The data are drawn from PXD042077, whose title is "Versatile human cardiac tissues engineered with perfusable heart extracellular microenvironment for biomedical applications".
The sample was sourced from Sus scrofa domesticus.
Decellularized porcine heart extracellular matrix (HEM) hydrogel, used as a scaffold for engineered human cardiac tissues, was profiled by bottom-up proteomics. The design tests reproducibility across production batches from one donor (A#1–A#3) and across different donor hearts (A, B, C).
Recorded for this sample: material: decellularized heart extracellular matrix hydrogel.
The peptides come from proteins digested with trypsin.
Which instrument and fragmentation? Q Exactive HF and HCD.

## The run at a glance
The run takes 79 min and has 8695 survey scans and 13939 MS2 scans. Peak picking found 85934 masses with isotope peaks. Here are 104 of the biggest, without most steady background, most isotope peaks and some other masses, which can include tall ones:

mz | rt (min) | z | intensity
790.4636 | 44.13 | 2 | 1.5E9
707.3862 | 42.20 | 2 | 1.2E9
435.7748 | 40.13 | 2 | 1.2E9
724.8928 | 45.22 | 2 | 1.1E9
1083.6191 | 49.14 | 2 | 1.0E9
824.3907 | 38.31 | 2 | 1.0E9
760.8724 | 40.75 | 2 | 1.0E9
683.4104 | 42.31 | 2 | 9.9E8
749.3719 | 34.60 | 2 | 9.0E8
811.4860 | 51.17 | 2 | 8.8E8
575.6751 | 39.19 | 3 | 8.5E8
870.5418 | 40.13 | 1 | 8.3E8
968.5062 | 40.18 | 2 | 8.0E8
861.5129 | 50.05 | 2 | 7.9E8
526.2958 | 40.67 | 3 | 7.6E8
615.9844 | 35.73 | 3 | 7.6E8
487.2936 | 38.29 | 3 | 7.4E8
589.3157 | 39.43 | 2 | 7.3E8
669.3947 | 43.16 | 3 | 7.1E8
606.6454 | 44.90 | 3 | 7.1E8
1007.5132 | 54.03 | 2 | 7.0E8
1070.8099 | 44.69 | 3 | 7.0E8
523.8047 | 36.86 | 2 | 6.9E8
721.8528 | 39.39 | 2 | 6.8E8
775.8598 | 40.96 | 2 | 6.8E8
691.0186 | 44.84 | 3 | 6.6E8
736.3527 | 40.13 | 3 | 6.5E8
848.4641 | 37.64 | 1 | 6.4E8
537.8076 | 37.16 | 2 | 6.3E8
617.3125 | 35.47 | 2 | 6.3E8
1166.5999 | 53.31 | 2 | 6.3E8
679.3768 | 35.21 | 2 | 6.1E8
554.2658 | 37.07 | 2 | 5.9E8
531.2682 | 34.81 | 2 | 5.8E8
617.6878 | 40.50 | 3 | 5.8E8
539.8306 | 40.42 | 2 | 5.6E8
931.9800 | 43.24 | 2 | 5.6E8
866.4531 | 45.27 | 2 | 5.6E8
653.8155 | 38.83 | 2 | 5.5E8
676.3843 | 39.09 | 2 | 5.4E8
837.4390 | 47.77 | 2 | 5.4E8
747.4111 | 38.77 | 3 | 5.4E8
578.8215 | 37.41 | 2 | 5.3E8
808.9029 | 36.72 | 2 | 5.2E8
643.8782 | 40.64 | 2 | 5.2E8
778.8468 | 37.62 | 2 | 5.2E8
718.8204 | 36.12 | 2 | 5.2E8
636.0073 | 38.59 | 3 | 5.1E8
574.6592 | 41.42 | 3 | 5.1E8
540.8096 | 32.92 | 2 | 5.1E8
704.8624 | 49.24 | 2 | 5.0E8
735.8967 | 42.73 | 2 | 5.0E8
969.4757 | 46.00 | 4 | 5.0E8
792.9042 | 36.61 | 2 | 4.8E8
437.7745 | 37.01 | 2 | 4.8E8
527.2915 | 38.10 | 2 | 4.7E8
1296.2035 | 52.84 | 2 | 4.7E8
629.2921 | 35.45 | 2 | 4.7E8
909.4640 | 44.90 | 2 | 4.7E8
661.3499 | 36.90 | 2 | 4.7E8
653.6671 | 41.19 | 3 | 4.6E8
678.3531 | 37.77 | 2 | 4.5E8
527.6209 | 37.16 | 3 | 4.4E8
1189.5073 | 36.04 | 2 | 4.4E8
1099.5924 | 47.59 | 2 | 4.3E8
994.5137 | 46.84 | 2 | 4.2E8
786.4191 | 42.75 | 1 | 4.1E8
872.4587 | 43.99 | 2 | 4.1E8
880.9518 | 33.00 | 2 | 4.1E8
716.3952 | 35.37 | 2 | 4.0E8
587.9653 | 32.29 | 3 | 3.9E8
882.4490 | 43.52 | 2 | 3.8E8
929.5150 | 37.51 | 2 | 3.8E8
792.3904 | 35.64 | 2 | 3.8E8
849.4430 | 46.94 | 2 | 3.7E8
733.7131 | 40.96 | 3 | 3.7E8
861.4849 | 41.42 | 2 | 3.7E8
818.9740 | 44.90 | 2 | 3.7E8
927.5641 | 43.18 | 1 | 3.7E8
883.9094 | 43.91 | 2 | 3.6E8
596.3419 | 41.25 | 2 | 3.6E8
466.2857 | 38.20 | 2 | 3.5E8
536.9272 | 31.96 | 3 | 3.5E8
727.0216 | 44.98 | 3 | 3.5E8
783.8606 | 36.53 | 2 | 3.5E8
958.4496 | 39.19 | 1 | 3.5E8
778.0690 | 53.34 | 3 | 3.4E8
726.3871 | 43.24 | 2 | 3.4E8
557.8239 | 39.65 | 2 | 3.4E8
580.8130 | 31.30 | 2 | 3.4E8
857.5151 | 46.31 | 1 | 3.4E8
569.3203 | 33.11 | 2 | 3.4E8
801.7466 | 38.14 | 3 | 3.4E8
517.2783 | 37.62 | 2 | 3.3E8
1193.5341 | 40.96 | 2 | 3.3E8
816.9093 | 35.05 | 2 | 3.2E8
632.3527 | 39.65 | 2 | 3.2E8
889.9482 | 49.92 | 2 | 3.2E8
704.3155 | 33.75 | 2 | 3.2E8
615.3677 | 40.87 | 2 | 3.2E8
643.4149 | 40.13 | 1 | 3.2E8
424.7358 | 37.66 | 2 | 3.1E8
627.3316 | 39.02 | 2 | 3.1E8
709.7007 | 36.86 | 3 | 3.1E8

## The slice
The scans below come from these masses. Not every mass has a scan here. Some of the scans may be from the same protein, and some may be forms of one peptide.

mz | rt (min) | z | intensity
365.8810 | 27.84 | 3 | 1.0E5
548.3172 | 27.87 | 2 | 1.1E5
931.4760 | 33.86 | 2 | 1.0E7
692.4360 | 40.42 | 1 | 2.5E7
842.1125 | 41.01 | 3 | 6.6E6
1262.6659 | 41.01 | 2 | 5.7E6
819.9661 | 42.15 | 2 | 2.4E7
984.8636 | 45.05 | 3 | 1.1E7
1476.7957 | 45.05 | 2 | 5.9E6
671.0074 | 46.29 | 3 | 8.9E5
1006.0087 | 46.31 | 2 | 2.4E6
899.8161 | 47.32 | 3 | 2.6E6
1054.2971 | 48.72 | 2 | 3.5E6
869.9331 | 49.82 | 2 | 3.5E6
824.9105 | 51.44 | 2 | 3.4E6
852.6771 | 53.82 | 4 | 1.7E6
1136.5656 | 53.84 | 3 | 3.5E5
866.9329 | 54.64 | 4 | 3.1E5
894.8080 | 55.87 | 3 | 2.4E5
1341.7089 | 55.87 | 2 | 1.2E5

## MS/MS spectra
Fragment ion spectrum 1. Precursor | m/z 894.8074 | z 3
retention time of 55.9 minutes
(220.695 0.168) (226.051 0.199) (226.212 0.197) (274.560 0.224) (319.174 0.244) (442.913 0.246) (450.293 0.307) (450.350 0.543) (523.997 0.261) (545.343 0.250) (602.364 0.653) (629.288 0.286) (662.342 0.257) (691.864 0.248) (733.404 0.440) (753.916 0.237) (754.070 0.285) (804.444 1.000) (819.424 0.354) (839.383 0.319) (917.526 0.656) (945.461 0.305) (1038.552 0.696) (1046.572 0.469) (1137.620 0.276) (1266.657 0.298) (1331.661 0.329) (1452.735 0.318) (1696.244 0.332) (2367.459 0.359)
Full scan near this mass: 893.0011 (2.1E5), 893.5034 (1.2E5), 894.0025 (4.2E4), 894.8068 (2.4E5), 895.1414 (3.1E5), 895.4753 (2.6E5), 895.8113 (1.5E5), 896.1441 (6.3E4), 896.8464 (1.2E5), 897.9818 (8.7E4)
Match: VPGVVLSQEEVEGELAELAMGLLGSR (highly likely, 90%)
Fragment annotation: y(3) 319.174, y(5) 545.343, y(6) 602.364, y(7) 733.404, y(8) 804.444, y(9) 917.526, b(10) 1038.552, y(10) 1046.572, b(11) 1137.620, b(12) 1266.657, b(14) 1452.735

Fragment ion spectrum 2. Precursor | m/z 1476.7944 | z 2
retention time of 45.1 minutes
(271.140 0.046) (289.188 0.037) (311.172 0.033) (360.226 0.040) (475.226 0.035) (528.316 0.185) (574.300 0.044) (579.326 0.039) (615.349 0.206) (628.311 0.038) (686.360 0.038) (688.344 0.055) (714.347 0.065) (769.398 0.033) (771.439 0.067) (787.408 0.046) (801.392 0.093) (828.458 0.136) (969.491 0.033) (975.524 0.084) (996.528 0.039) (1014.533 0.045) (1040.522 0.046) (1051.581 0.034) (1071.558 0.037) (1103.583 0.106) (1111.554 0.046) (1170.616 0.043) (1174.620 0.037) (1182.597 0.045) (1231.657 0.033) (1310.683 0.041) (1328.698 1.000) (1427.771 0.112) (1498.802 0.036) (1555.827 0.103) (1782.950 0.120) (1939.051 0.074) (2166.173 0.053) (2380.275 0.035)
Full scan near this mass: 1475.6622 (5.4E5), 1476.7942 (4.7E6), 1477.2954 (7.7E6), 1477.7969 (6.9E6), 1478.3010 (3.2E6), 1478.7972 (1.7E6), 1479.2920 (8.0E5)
Match: AAQFGVGGVGGLGVGGLGAVPGAGAFGGVSPAAAAK (almost certain, 99%)
Fragment annotation: b(3) 271.140, y(3) 289.188, internal PAAA 311.172, y(4) 360.226, b(5) 475.226, y(6) 528.316, b(6) 574.300, y(7) 615.349, b(8) 688.344, b(9)-H2O 769.398, y(9) 771.439, b(9) 787.408, y(10) 828.458, y(11) 975.524, b(12)-H2O 996.528, b(12) 1014.533, b(13) 1071.558, y(13) 1103.583, b(14) 1170.616, y(14) 1174.620, y(15) 1231.657, y(16)-H2O 1310.683, y(16) 1328.698, y(17) 1427.771, y(18) 1498.802, y(19) 1555.827, y(22) 1782.950, y(24) 1939.051, y(27) 2166.173

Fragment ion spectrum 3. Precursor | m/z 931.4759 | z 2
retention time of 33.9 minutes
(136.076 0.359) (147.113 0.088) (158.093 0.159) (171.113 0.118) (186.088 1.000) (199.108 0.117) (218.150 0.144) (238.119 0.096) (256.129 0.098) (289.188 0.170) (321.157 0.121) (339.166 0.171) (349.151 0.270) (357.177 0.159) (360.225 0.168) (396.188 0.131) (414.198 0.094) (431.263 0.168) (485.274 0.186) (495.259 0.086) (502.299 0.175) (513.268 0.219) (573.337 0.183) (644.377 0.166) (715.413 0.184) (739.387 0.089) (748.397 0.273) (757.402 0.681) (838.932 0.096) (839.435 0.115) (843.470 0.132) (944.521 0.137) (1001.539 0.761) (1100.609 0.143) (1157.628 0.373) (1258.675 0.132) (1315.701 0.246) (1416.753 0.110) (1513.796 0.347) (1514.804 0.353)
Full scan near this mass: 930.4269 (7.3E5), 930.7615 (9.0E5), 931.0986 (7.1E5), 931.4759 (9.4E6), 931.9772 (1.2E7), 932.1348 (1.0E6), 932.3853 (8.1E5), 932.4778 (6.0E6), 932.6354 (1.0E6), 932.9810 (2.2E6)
Match: [+57.0215]-AGYPTGTGVGTQAAAAAAAAK (more likely than not, 65%) or another sequence or form (less likely, 35%)
Fragment annotation: Imm-Y 136.076, y(1) 147.113, a(2) 158.093, internal PT-CO 171.113, b(2) 186.088, internal PT 199.108, y(2) 218.150, internal PTG-H2O 238.119, internal PTG 256.129, y(3) 289.188, a(3) 321.157, b(3) 349.151, internal PTGT 357.177, y(4) 360.225, internal PTGTG 414.198, y(5) 431.263, y(6)-NH3 485.274, y(6) 502.299, internal PTGTGV 513.268, y(7) 573.337, y(8) 644.377, y(9) 715.413, y(18)-H2O^2 748.397, y(18)^2 757.402, y(19)^2 838.932, y(19)^2 isotope 839.435, y(10) 843.470, y(11) 944.521, y(12) 1001.539, y(13) 1100.609, y(14) 1157.628, y(15) 1258.675, y(16) 1315.701, y(17) 1416.753, y(18) 1513.796, y(18) isotope 1514.804

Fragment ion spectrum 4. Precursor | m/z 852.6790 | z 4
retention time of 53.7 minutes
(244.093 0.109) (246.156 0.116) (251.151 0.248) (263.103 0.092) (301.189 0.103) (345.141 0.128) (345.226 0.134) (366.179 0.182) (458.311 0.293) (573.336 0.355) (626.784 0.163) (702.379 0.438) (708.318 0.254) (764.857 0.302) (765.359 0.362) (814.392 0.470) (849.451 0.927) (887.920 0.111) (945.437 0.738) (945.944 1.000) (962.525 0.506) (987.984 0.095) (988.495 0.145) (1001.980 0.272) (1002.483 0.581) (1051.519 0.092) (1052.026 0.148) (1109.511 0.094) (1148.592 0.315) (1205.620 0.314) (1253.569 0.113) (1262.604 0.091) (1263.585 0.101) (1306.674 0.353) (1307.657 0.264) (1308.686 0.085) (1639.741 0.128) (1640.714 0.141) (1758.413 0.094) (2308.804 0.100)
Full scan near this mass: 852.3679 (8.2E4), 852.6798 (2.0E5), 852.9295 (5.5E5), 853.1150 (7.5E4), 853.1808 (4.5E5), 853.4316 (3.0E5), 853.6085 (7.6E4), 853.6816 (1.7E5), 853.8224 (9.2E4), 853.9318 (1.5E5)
Match: LHDSISEEGFHYLVFDLVTGGELFEDIVAR (almost certain, 99%)
Fragment annotation: internal GGE 244.093, y(2) 246.156, b(2) 251.151, internal FD 263.103, internal TGGE 345.141, y(3) 345.226, b(3) 366.179, y(4) 458.311, y(5) 573.336, b(11)^2 626.784, y(6) 702.379, b(12)^2 708.318, b(13)^2 764.857, b(13)^2 isotope 765.359, b(14)^2 814.392, y(7) 849.451, b(15)^2 887.920, b(16)^2 945.437, b(16)^2 isotope 945.944, y(8) 962.525, b(17)^2 1001.980, b(17)^2 isotope 1002.483, b(18)^2 1051.519, b(18)^2 isotope 1052.026, y(10) 1148.592, y(11) 1205.620, y(12) 1306.674

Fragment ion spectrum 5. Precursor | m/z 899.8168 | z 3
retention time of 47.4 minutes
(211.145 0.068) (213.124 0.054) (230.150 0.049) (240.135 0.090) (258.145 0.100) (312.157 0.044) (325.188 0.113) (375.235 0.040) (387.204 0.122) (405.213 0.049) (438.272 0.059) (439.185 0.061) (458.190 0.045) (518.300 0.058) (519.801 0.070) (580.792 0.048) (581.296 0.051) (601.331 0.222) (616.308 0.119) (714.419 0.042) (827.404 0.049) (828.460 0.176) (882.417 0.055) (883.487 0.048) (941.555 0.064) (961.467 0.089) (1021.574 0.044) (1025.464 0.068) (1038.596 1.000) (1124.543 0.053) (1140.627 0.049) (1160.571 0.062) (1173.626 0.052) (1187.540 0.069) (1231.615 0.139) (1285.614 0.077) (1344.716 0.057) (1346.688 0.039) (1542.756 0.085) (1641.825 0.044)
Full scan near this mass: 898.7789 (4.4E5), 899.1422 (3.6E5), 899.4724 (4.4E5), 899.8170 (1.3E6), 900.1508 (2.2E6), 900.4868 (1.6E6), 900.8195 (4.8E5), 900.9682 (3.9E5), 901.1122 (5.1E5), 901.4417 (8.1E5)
Match: [+57.0215]-LSFLYLDHNALESVPLNLPESLR (more likely than not, 65%) or another sequence or form (less likely, 35%)
Fragment annotation: internal PL 211.145, a(2) 230.150, b(2)-H2O 240.135, b(2) 258.145, internal PLN 325.188, y(3) 375.235, b(3)-H2O 387.204, b(3) 405.213, internal PLNL 438.272, b(4) 518.300, y(9)^2 519.801, b(9)^2 580.792, b(9)^2 isotope 581.296, y(5) 601.331, b(10)^2 616.308, y(6) 714.419, y(7) 828.460, y(8) 941.555, y(9)-NH3 1021.574, y(9) 1038.596, b(9) 1160.571, b(10) 1231.615, b(13)-H2O 1542.756, b(14)-H2O 1641.825

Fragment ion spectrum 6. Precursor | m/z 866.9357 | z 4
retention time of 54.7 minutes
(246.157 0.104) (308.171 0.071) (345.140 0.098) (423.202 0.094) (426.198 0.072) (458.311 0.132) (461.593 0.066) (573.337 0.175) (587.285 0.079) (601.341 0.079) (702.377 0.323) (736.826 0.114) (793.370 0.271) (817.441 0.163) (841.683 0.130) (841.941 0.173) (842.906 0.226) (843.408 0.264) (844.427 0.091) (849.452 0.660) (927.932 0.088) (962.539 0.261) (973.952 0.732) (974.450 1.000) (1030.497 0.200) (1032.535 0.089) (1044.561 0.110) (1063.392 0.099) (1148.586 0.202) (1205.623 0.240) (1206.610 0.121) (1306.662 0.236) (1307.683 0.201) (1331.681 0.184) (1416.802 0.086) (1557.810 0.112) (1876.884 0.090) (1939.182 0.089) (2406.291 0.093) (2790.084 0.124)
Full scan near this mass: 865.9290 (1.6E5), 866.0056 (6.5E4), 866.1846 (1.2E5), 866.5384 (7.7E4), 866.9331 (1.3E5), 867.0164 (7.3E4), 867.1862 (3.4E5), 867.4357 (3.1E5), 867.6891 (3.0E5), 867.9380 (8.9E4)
Match: LH[+57.0215]DSISEEGFHYLVFDLVTGGELFEDIVAR (about even, 45%) or [+57.0215]-LHDSISEEGFHYLVFDLVTGGELFEDIVAR (less likely, 25%) or another sequence or form (less likely, 30%)
The site of the modification is ambiguous.
Fragment annotation for the first candidate: y(2) 246.157, b(2) 308.171, internal TGGE 345.140, b(3) 423.202, y(4) 458.311, y(5) 573.337, y(6) 702.377, b(12)^2 736.826, b(13)^2 793.370, y(15)^2 817.441, b(14)^2 842.906, b(14)^2 isotope 843.408, y(7) 849.452, y(8) 962.539, b(16)^2 973.952, b(16)^2 isotope 974.450, b(17)^2 1030.497, y(10) 1148.586, y(11) 1205.623, y(12) 1306.662

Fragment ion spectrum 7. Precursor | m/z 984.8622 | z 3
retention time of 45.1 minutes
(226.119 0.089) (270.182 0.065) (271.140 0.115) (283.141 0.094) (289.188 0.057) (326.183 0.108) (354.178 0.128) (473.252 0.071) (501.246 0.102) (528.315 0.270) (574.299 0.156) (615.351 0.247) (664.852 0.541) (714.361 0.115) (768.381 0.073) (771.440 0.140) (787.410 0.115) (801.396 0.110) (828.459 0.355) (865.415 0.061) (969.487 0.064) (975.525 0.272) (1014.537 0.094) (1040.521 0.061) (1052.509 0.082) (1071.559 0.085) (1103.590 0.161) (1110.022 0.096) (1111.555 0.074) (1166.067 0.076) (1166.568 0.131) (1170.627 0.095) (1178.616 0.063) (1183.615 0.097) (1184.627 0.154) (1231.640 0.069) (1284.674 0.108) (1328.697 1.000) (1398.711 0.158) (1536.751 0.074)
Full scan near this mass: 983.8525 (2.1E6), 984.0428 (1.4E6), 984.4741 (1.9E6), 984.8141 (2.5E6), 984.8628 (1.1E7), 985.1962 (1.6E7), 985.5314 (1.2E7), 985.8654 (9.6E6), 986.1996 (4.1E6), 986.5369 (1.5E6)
The same neutral mass as scan 2, at another charge and at about the same time. The peaks in common include scan 2's y(6), y(7), y(9), y(10), y(11), y(13), y(15) and y(16).
Match: AAQFGVGGVGGLGVGGLGAVPGAGAFGGVSPAAAAK (highly likely, 90%)
Fragment annotation: internal PGA 226.119, internal LGV 270.182, b(3) 271.140, internal PGAG 283.141, y(3) 289.188, internal PGAGA 354.178, internal PGAGAF 501.246, y(6) 528.315, b(6) 574.299, y(7) 615.351, y(16)^2 664.852, y(9) 771.440, b(9) 787.410, y(10) 828.459, y(11) 975.525, b(12) 1014.537, b(13) 1071.559, y(13) 1103.590, b(14) 1170.627, y(15) 1231.640, b(16) 1284.674, y(16) 1328.697

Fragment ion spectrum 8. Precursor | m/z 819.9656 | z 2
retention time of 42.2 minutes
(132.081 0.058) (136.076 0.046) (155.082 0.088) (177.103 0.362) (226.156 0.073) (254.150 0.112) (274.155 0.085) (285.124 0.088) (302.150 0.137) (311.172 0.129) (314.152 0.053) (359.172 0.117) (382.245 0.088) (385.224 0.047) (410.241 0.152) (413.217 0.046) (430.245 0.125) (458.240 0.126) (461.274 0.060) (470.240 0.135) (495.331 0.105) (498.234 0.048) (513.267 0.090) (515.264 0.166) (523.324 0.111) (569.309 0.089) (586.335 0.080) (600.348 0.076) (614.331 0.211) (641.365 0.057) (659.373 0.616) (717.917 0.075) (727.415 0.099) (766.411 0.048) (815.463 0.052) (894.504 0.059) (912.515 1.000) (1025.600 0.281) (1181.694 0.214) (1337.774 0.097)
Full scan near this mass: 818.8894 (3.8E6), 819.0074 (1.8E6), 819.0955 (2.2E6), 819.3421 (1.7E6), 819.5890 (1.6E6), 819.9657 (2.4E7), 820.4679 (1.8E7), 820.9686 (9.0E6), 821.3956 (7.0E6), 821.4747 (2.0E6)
Match: [+57.0215]-FPGVGVLPGVPTGTGVK (highly likely, 85%) or another sequence or form (less likely, 15%)
Fragment annotation: internal PG 155.082, a(1) 177.103, internal PGV 254.150, a(2) 274.155, b(2) 302.150, internal PGVG 311.172, b(3) 359.172, internal PGVGV 410.241, a(4) 430.245, b(4) 458.240, y(5) 461.274, internal PTGTGV 513.267, b(5) 515.264, internal PGVGVL 523.324, a(6) 586.335, b(6) 614.331, y(7)-H2O 641.365, y(7) 659.373, y(16)^2 717.917, b(7) 727.415, y(9) 815.463, y(10)-H2O 894.504, y(10) 912.515, y(11) 1025.600, y(13) 1181.694, y(15) 1337.774

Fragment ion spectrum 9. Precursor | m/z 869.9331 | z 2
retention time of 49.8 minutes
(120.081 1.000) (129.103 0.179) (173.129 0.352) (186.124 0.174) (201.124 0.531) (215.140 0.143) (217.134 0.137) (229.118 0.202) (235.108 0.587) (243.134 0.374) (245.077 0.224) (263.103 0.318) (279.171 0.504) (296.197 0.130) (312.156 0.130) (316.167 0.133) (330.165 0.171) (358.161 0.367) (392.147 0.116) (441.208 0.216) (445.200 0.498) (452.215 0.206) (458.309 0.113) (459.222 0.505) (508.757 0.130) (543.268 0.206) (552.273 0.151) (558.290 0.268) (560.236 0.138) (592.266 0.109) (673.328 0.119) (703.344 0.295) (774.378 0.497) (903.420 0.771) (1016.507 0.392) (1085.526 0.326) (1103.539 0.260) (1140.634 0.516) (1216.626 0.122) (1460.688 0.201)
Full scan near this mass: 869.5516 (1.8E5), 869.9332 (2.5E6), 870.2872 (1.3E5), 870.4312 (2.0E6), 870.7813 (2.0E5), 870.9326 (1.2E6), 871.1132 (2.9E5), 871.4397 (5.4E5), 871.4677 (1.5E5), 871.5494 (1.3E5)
Match: ASGKDPFAELSLEDFL (almost certain, 99%)
Fragment annotation: Imm-F 120.081, internal LS-CO 173.129, internal GK 186.124, internal LS 201.124, internal EL-CO 215.140, internal DF-CO 235.108, internal EL 243.134, internal ED 245.077, internal DF 263.103, y(2) 279.171, internal ELS-H2O 312.156, internal PFA 316.167, internal ELS 330.165, internal LED 358.161, internal EDF 392.147, b(5)-H2O 441.208, b(9)^2 452.215, b(5) 459.222, b(10)^2 508.757, b(11)-H2O^2 543.268, b(11)^2 552.273, internal PFAEL 558.290, b(13)^2 673.328, b(7) 703.344, b(8) 774.378, b(9) 903.420, b(10) 1016.507, b(11)-H2O 1085.526, b(11) 1103.539, b(12) 1216.626, b(14) 1460.688

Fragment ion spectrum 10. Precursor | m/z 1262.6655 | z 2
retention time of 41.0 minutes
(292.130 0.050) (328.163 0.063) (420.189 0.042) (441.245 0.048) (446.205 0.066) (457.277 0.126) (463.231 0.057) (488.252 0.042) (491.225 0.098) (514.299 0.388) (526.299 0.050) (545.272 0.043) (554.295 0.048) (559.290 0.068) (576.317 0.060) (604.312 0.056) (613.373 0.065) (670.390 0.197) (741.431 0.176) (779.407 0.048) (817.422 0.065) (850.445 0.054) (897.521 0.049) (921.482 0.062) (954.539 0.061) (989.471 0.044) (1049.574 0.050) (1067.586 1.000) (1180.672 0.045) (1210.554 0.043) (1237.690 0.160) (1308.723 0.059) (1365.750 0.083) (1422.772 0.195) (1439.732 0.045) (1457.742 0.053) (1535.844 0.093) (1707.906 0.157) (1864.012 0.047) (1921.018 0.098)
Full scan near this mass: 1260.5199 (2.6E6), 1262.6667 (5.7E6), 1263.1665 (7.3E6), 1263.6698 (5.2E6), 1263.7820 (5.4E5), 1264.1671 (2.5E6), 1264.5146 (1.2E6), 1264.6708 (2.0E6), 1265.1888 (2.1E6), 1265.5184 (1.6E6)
Match: YGAAGALGGVGDLGGAGIP[+15.9949]GGVAGVGPAAAK (highly likely, 90%)
Fragment annotation: b(3) 292.130, b(5) 420.189, y(5) 457.277, a(6) 463.231, b(6) 491.225, y(6) 514.299, a(7) 576.317, b(7) 604.312, y(7) 613.373, y(8) 670.390, y(9) 741.431, b(10) 817.422, y(11) 897.521, y(12) 954.539, b(12) 989.471, y(13) 1067.586, y(14) 1180.672, y(15) 1237.690, y(16) 1308.723, y(17) 1365.750, y(18) 1422.772, b(18)-H2O 1439.732, b(18) 1457.742, y(19) 1535.844, y(21) 1707.906, y(23) 1864.012, y(24) 1921.018

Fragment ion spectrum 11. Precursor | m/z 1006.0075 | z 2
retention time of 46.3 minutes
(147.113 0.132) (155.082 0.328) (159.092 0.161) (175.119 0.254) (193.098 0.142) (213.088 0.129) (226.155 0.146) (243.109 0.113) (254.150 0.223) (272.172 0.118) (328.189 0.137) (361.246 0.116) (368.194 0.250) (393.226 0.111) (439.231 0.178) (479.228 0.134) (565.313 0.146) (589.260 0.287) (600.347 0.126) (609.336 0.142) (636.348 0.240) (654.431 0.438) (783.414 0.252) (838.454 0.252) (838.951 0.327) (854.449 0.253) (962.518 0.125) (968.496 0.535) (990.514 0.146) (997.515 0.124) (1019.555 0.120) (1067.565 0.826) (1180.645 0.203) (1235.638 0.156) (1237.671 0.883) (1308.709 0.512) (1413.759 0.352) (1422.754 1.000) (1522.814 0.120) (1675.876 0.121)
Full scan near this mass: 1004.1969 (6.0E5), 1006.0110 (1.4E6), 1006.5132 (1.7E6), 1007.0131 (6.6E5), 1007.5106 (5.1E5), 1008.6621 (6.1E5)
Match: GYDPGVNAGIVNAFATAAFR (almost certain, 99%)
Fragment annotation: internal PG 155.082, y(1) 175.119, a(2) 193.098, internal DP 213.088, internal NAG 243.109, internal PGV 254.150, internal PGVN 368.194, y(3) 393.226, internal PGVNA 439.231, y(5) 565.313, b(6) 589.260, y(6) 636.348, y(7) 783.414, y(17)^2 838.454, y(17)^2 isotope 838.951, y(8) 854.449, y(9) 968.496, y(10) 1067.565, y(11) 1180.645, y(12) 1237.671, y(13) 1308.709, y(14) 1422.754

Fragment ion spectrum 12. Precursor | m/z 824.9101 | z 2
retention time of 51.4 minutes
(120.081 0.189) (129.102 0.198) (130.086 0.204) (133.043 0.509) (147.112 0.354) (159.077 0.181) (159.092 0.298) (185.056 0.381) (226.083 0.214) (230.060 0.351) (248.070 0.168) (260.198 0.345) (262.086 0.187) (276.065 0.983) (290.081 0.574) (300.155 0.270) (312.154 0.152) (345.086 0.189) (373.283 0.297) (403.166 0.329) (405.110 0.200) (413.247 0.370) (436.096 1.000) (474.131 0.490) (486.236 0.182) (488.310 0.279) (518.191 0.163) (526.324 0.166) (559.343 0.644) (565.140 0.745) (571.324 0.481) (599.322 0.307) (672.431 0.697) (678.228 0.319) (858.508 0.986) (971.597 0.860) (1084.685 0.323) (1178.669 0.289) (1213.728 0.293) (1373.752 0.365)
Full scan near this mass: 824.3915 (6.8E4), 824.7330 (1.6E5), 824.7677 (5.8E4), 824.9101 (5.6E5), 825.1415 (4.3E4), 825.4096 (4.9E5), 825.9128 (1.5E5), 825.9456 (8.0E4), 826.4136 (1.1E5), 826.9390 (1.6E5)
Match: C[+57.0215]DC[+57.0215]EILWLADLLK (almost certain, 99%)
Fragment annotation: y(1)-H2O 129.102, y(1)-NH3 130.086, a(1) 133.043, y(1) 147.112, Imm-W 159.092, a(2) 248.070, y(2) 260.198, internal C[+57.0215]E-CO 262.086, b(2) 276.065, internal C[+57.0215]E 290.081, internal LAD 300.155, y(3) 373.283, internal C[+57.0215]EI 403.166, internal DC[+57.0215]E 405.110, b(3) 436.096, internal WLAD 486.236, y(4) 488.310, internal DC[+57.0215]EI 518.191, y(5) 559.343, b(4) 565.140, y(6) 672.431, b(5) 678.228, y(7) 858.508, y(8) 971.597, y(9) 1084.685, y(10) 1213.728, y(11) 1373.752

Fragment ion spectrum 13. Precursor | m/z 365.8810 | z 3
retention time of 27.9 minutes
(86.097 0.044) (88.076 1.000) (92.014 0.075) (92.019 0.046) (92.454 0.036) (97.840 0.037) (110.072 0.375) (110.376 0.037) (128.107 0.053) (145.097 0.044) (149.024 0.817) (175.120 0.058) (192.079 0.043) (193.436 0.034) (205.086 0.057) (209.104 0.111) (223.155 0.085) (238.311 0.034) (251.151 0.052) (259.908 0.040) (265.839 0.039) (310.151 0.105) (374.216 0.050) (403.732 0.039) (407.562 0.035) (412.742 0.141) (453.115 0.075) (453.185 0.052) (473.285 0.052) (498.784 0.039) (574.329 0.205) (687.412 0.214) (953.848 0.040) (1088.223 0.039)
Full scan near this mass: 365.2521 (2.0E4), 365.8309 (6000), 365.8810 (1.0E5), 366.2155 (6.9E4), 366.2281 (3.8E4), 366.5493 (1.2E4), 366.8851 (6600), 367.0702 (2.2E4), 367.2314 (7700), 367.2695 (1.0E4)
Match: VTAHLTVQAR (almost certain, 99%)
Fragment annotation: Imm-L/I 86.097, Imm-H 110.072, y(1) 175.120, internal TAH 310.151, y(3) 374.216, y(7)-H2O^2 403.732, y(7)^2 412.742, y(4) 473.285, y(9)^2 498.784, y(5) 574.329, y(6) 687.412

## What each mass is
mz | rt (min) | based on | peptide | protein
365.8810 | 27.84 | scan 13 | VTAHLTVQAR | PXDN
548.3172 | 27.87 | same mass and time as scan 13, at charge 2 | VTAHLTVQAR | PXDN
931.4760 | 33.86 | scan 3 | [+57.0215]-AGYPTGTGVGTQAAAAAAAAK (uncertain) | Elastin (A0A480N1Y7), if the peptide is right
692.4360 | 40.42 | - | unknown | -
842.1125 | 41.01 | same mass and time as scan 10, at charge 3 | YGAAGALGGVGDLGGAGIP[+15.9949]GGVAGVGPAAAK | Elastin (A0A480N1Y7)
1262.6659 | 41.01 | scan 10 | YGAAGALGGVGDLGGAGIP[+15.9949]GGVAGVGPAAAK | Elastin (A0A480N1Y7)
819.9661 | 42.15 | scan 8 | [+57.0215]-FPGVGVLPGVPTGTGVK | Elastin (A0A480N1Y7)
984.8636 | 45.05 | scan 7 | AAQFGVGGVGGLGVGGLGAVPGAGAFGGVSPAAAAK | Elastin (A0A480N1Y7)
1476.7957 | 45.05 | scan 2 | AAQFGVGGVGGLGVGGLGAVPGAGAFGGVSPAAAAK | Elastin (A0A480N1Y7)
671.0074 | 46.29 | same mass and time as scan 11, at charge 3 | GYDPGVNAGIVNAFATAAFR | PXDN
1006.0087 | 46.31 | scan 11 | GYDPGVNAGIVNAFATAAFR | PXDN
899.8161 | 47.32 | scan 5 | [+57.0215]-LSFLYLDHNALESVPLNLPESLR (uncertain) | OGN, if the peptide is right
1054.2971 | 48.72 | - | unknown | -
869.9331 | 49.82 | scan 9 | ASGKDPFAELSLEDFL | PICALM
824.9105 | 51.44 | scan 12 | C[+57.0215]DC[+57.0215]EILWLADLLK | PXDN
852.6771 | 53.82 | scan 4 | LHDSISEEGFHYLVFDLVTGGELFEDIVAR | CAMK2D
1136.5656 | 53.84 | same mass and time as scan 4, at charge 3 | LHDSISEEGFHYLVFDLVTGGELFEDIVAR | CAMK2D
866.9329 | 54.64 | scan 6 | LH[+57.0215]DSISEEGFHYLVFDLVTGGELFEDIVAR (only a guess) | CAMK2D, if the peptide is right
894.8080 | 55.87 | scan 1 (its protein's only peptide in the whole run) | VPGVVLSQEEVEGELAELAMGLLGSR | PPM1F (rests on one peptide)
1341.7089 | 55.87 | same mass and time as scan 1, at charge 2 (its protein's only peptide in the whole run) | VPGVVLSQEEVEGELAELAMGLLGSR | PPM1F (rests on one peptide)

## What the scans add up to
- Scans 2, 7, 8 and 10: 3 peptides of Elastin (A0A480N1Y7). These scans cover residues 167-183, 616-646 and 651-686 of its 770 residues. Scan 3 may belong here too.
- Scans 11, 12 and 13: 3 peptides of Lactoperoxidase (PXDN, A0A8D1MJU8). These scans cover residues 246-258, 563-572 and 1102-1121 of its 1529 residues.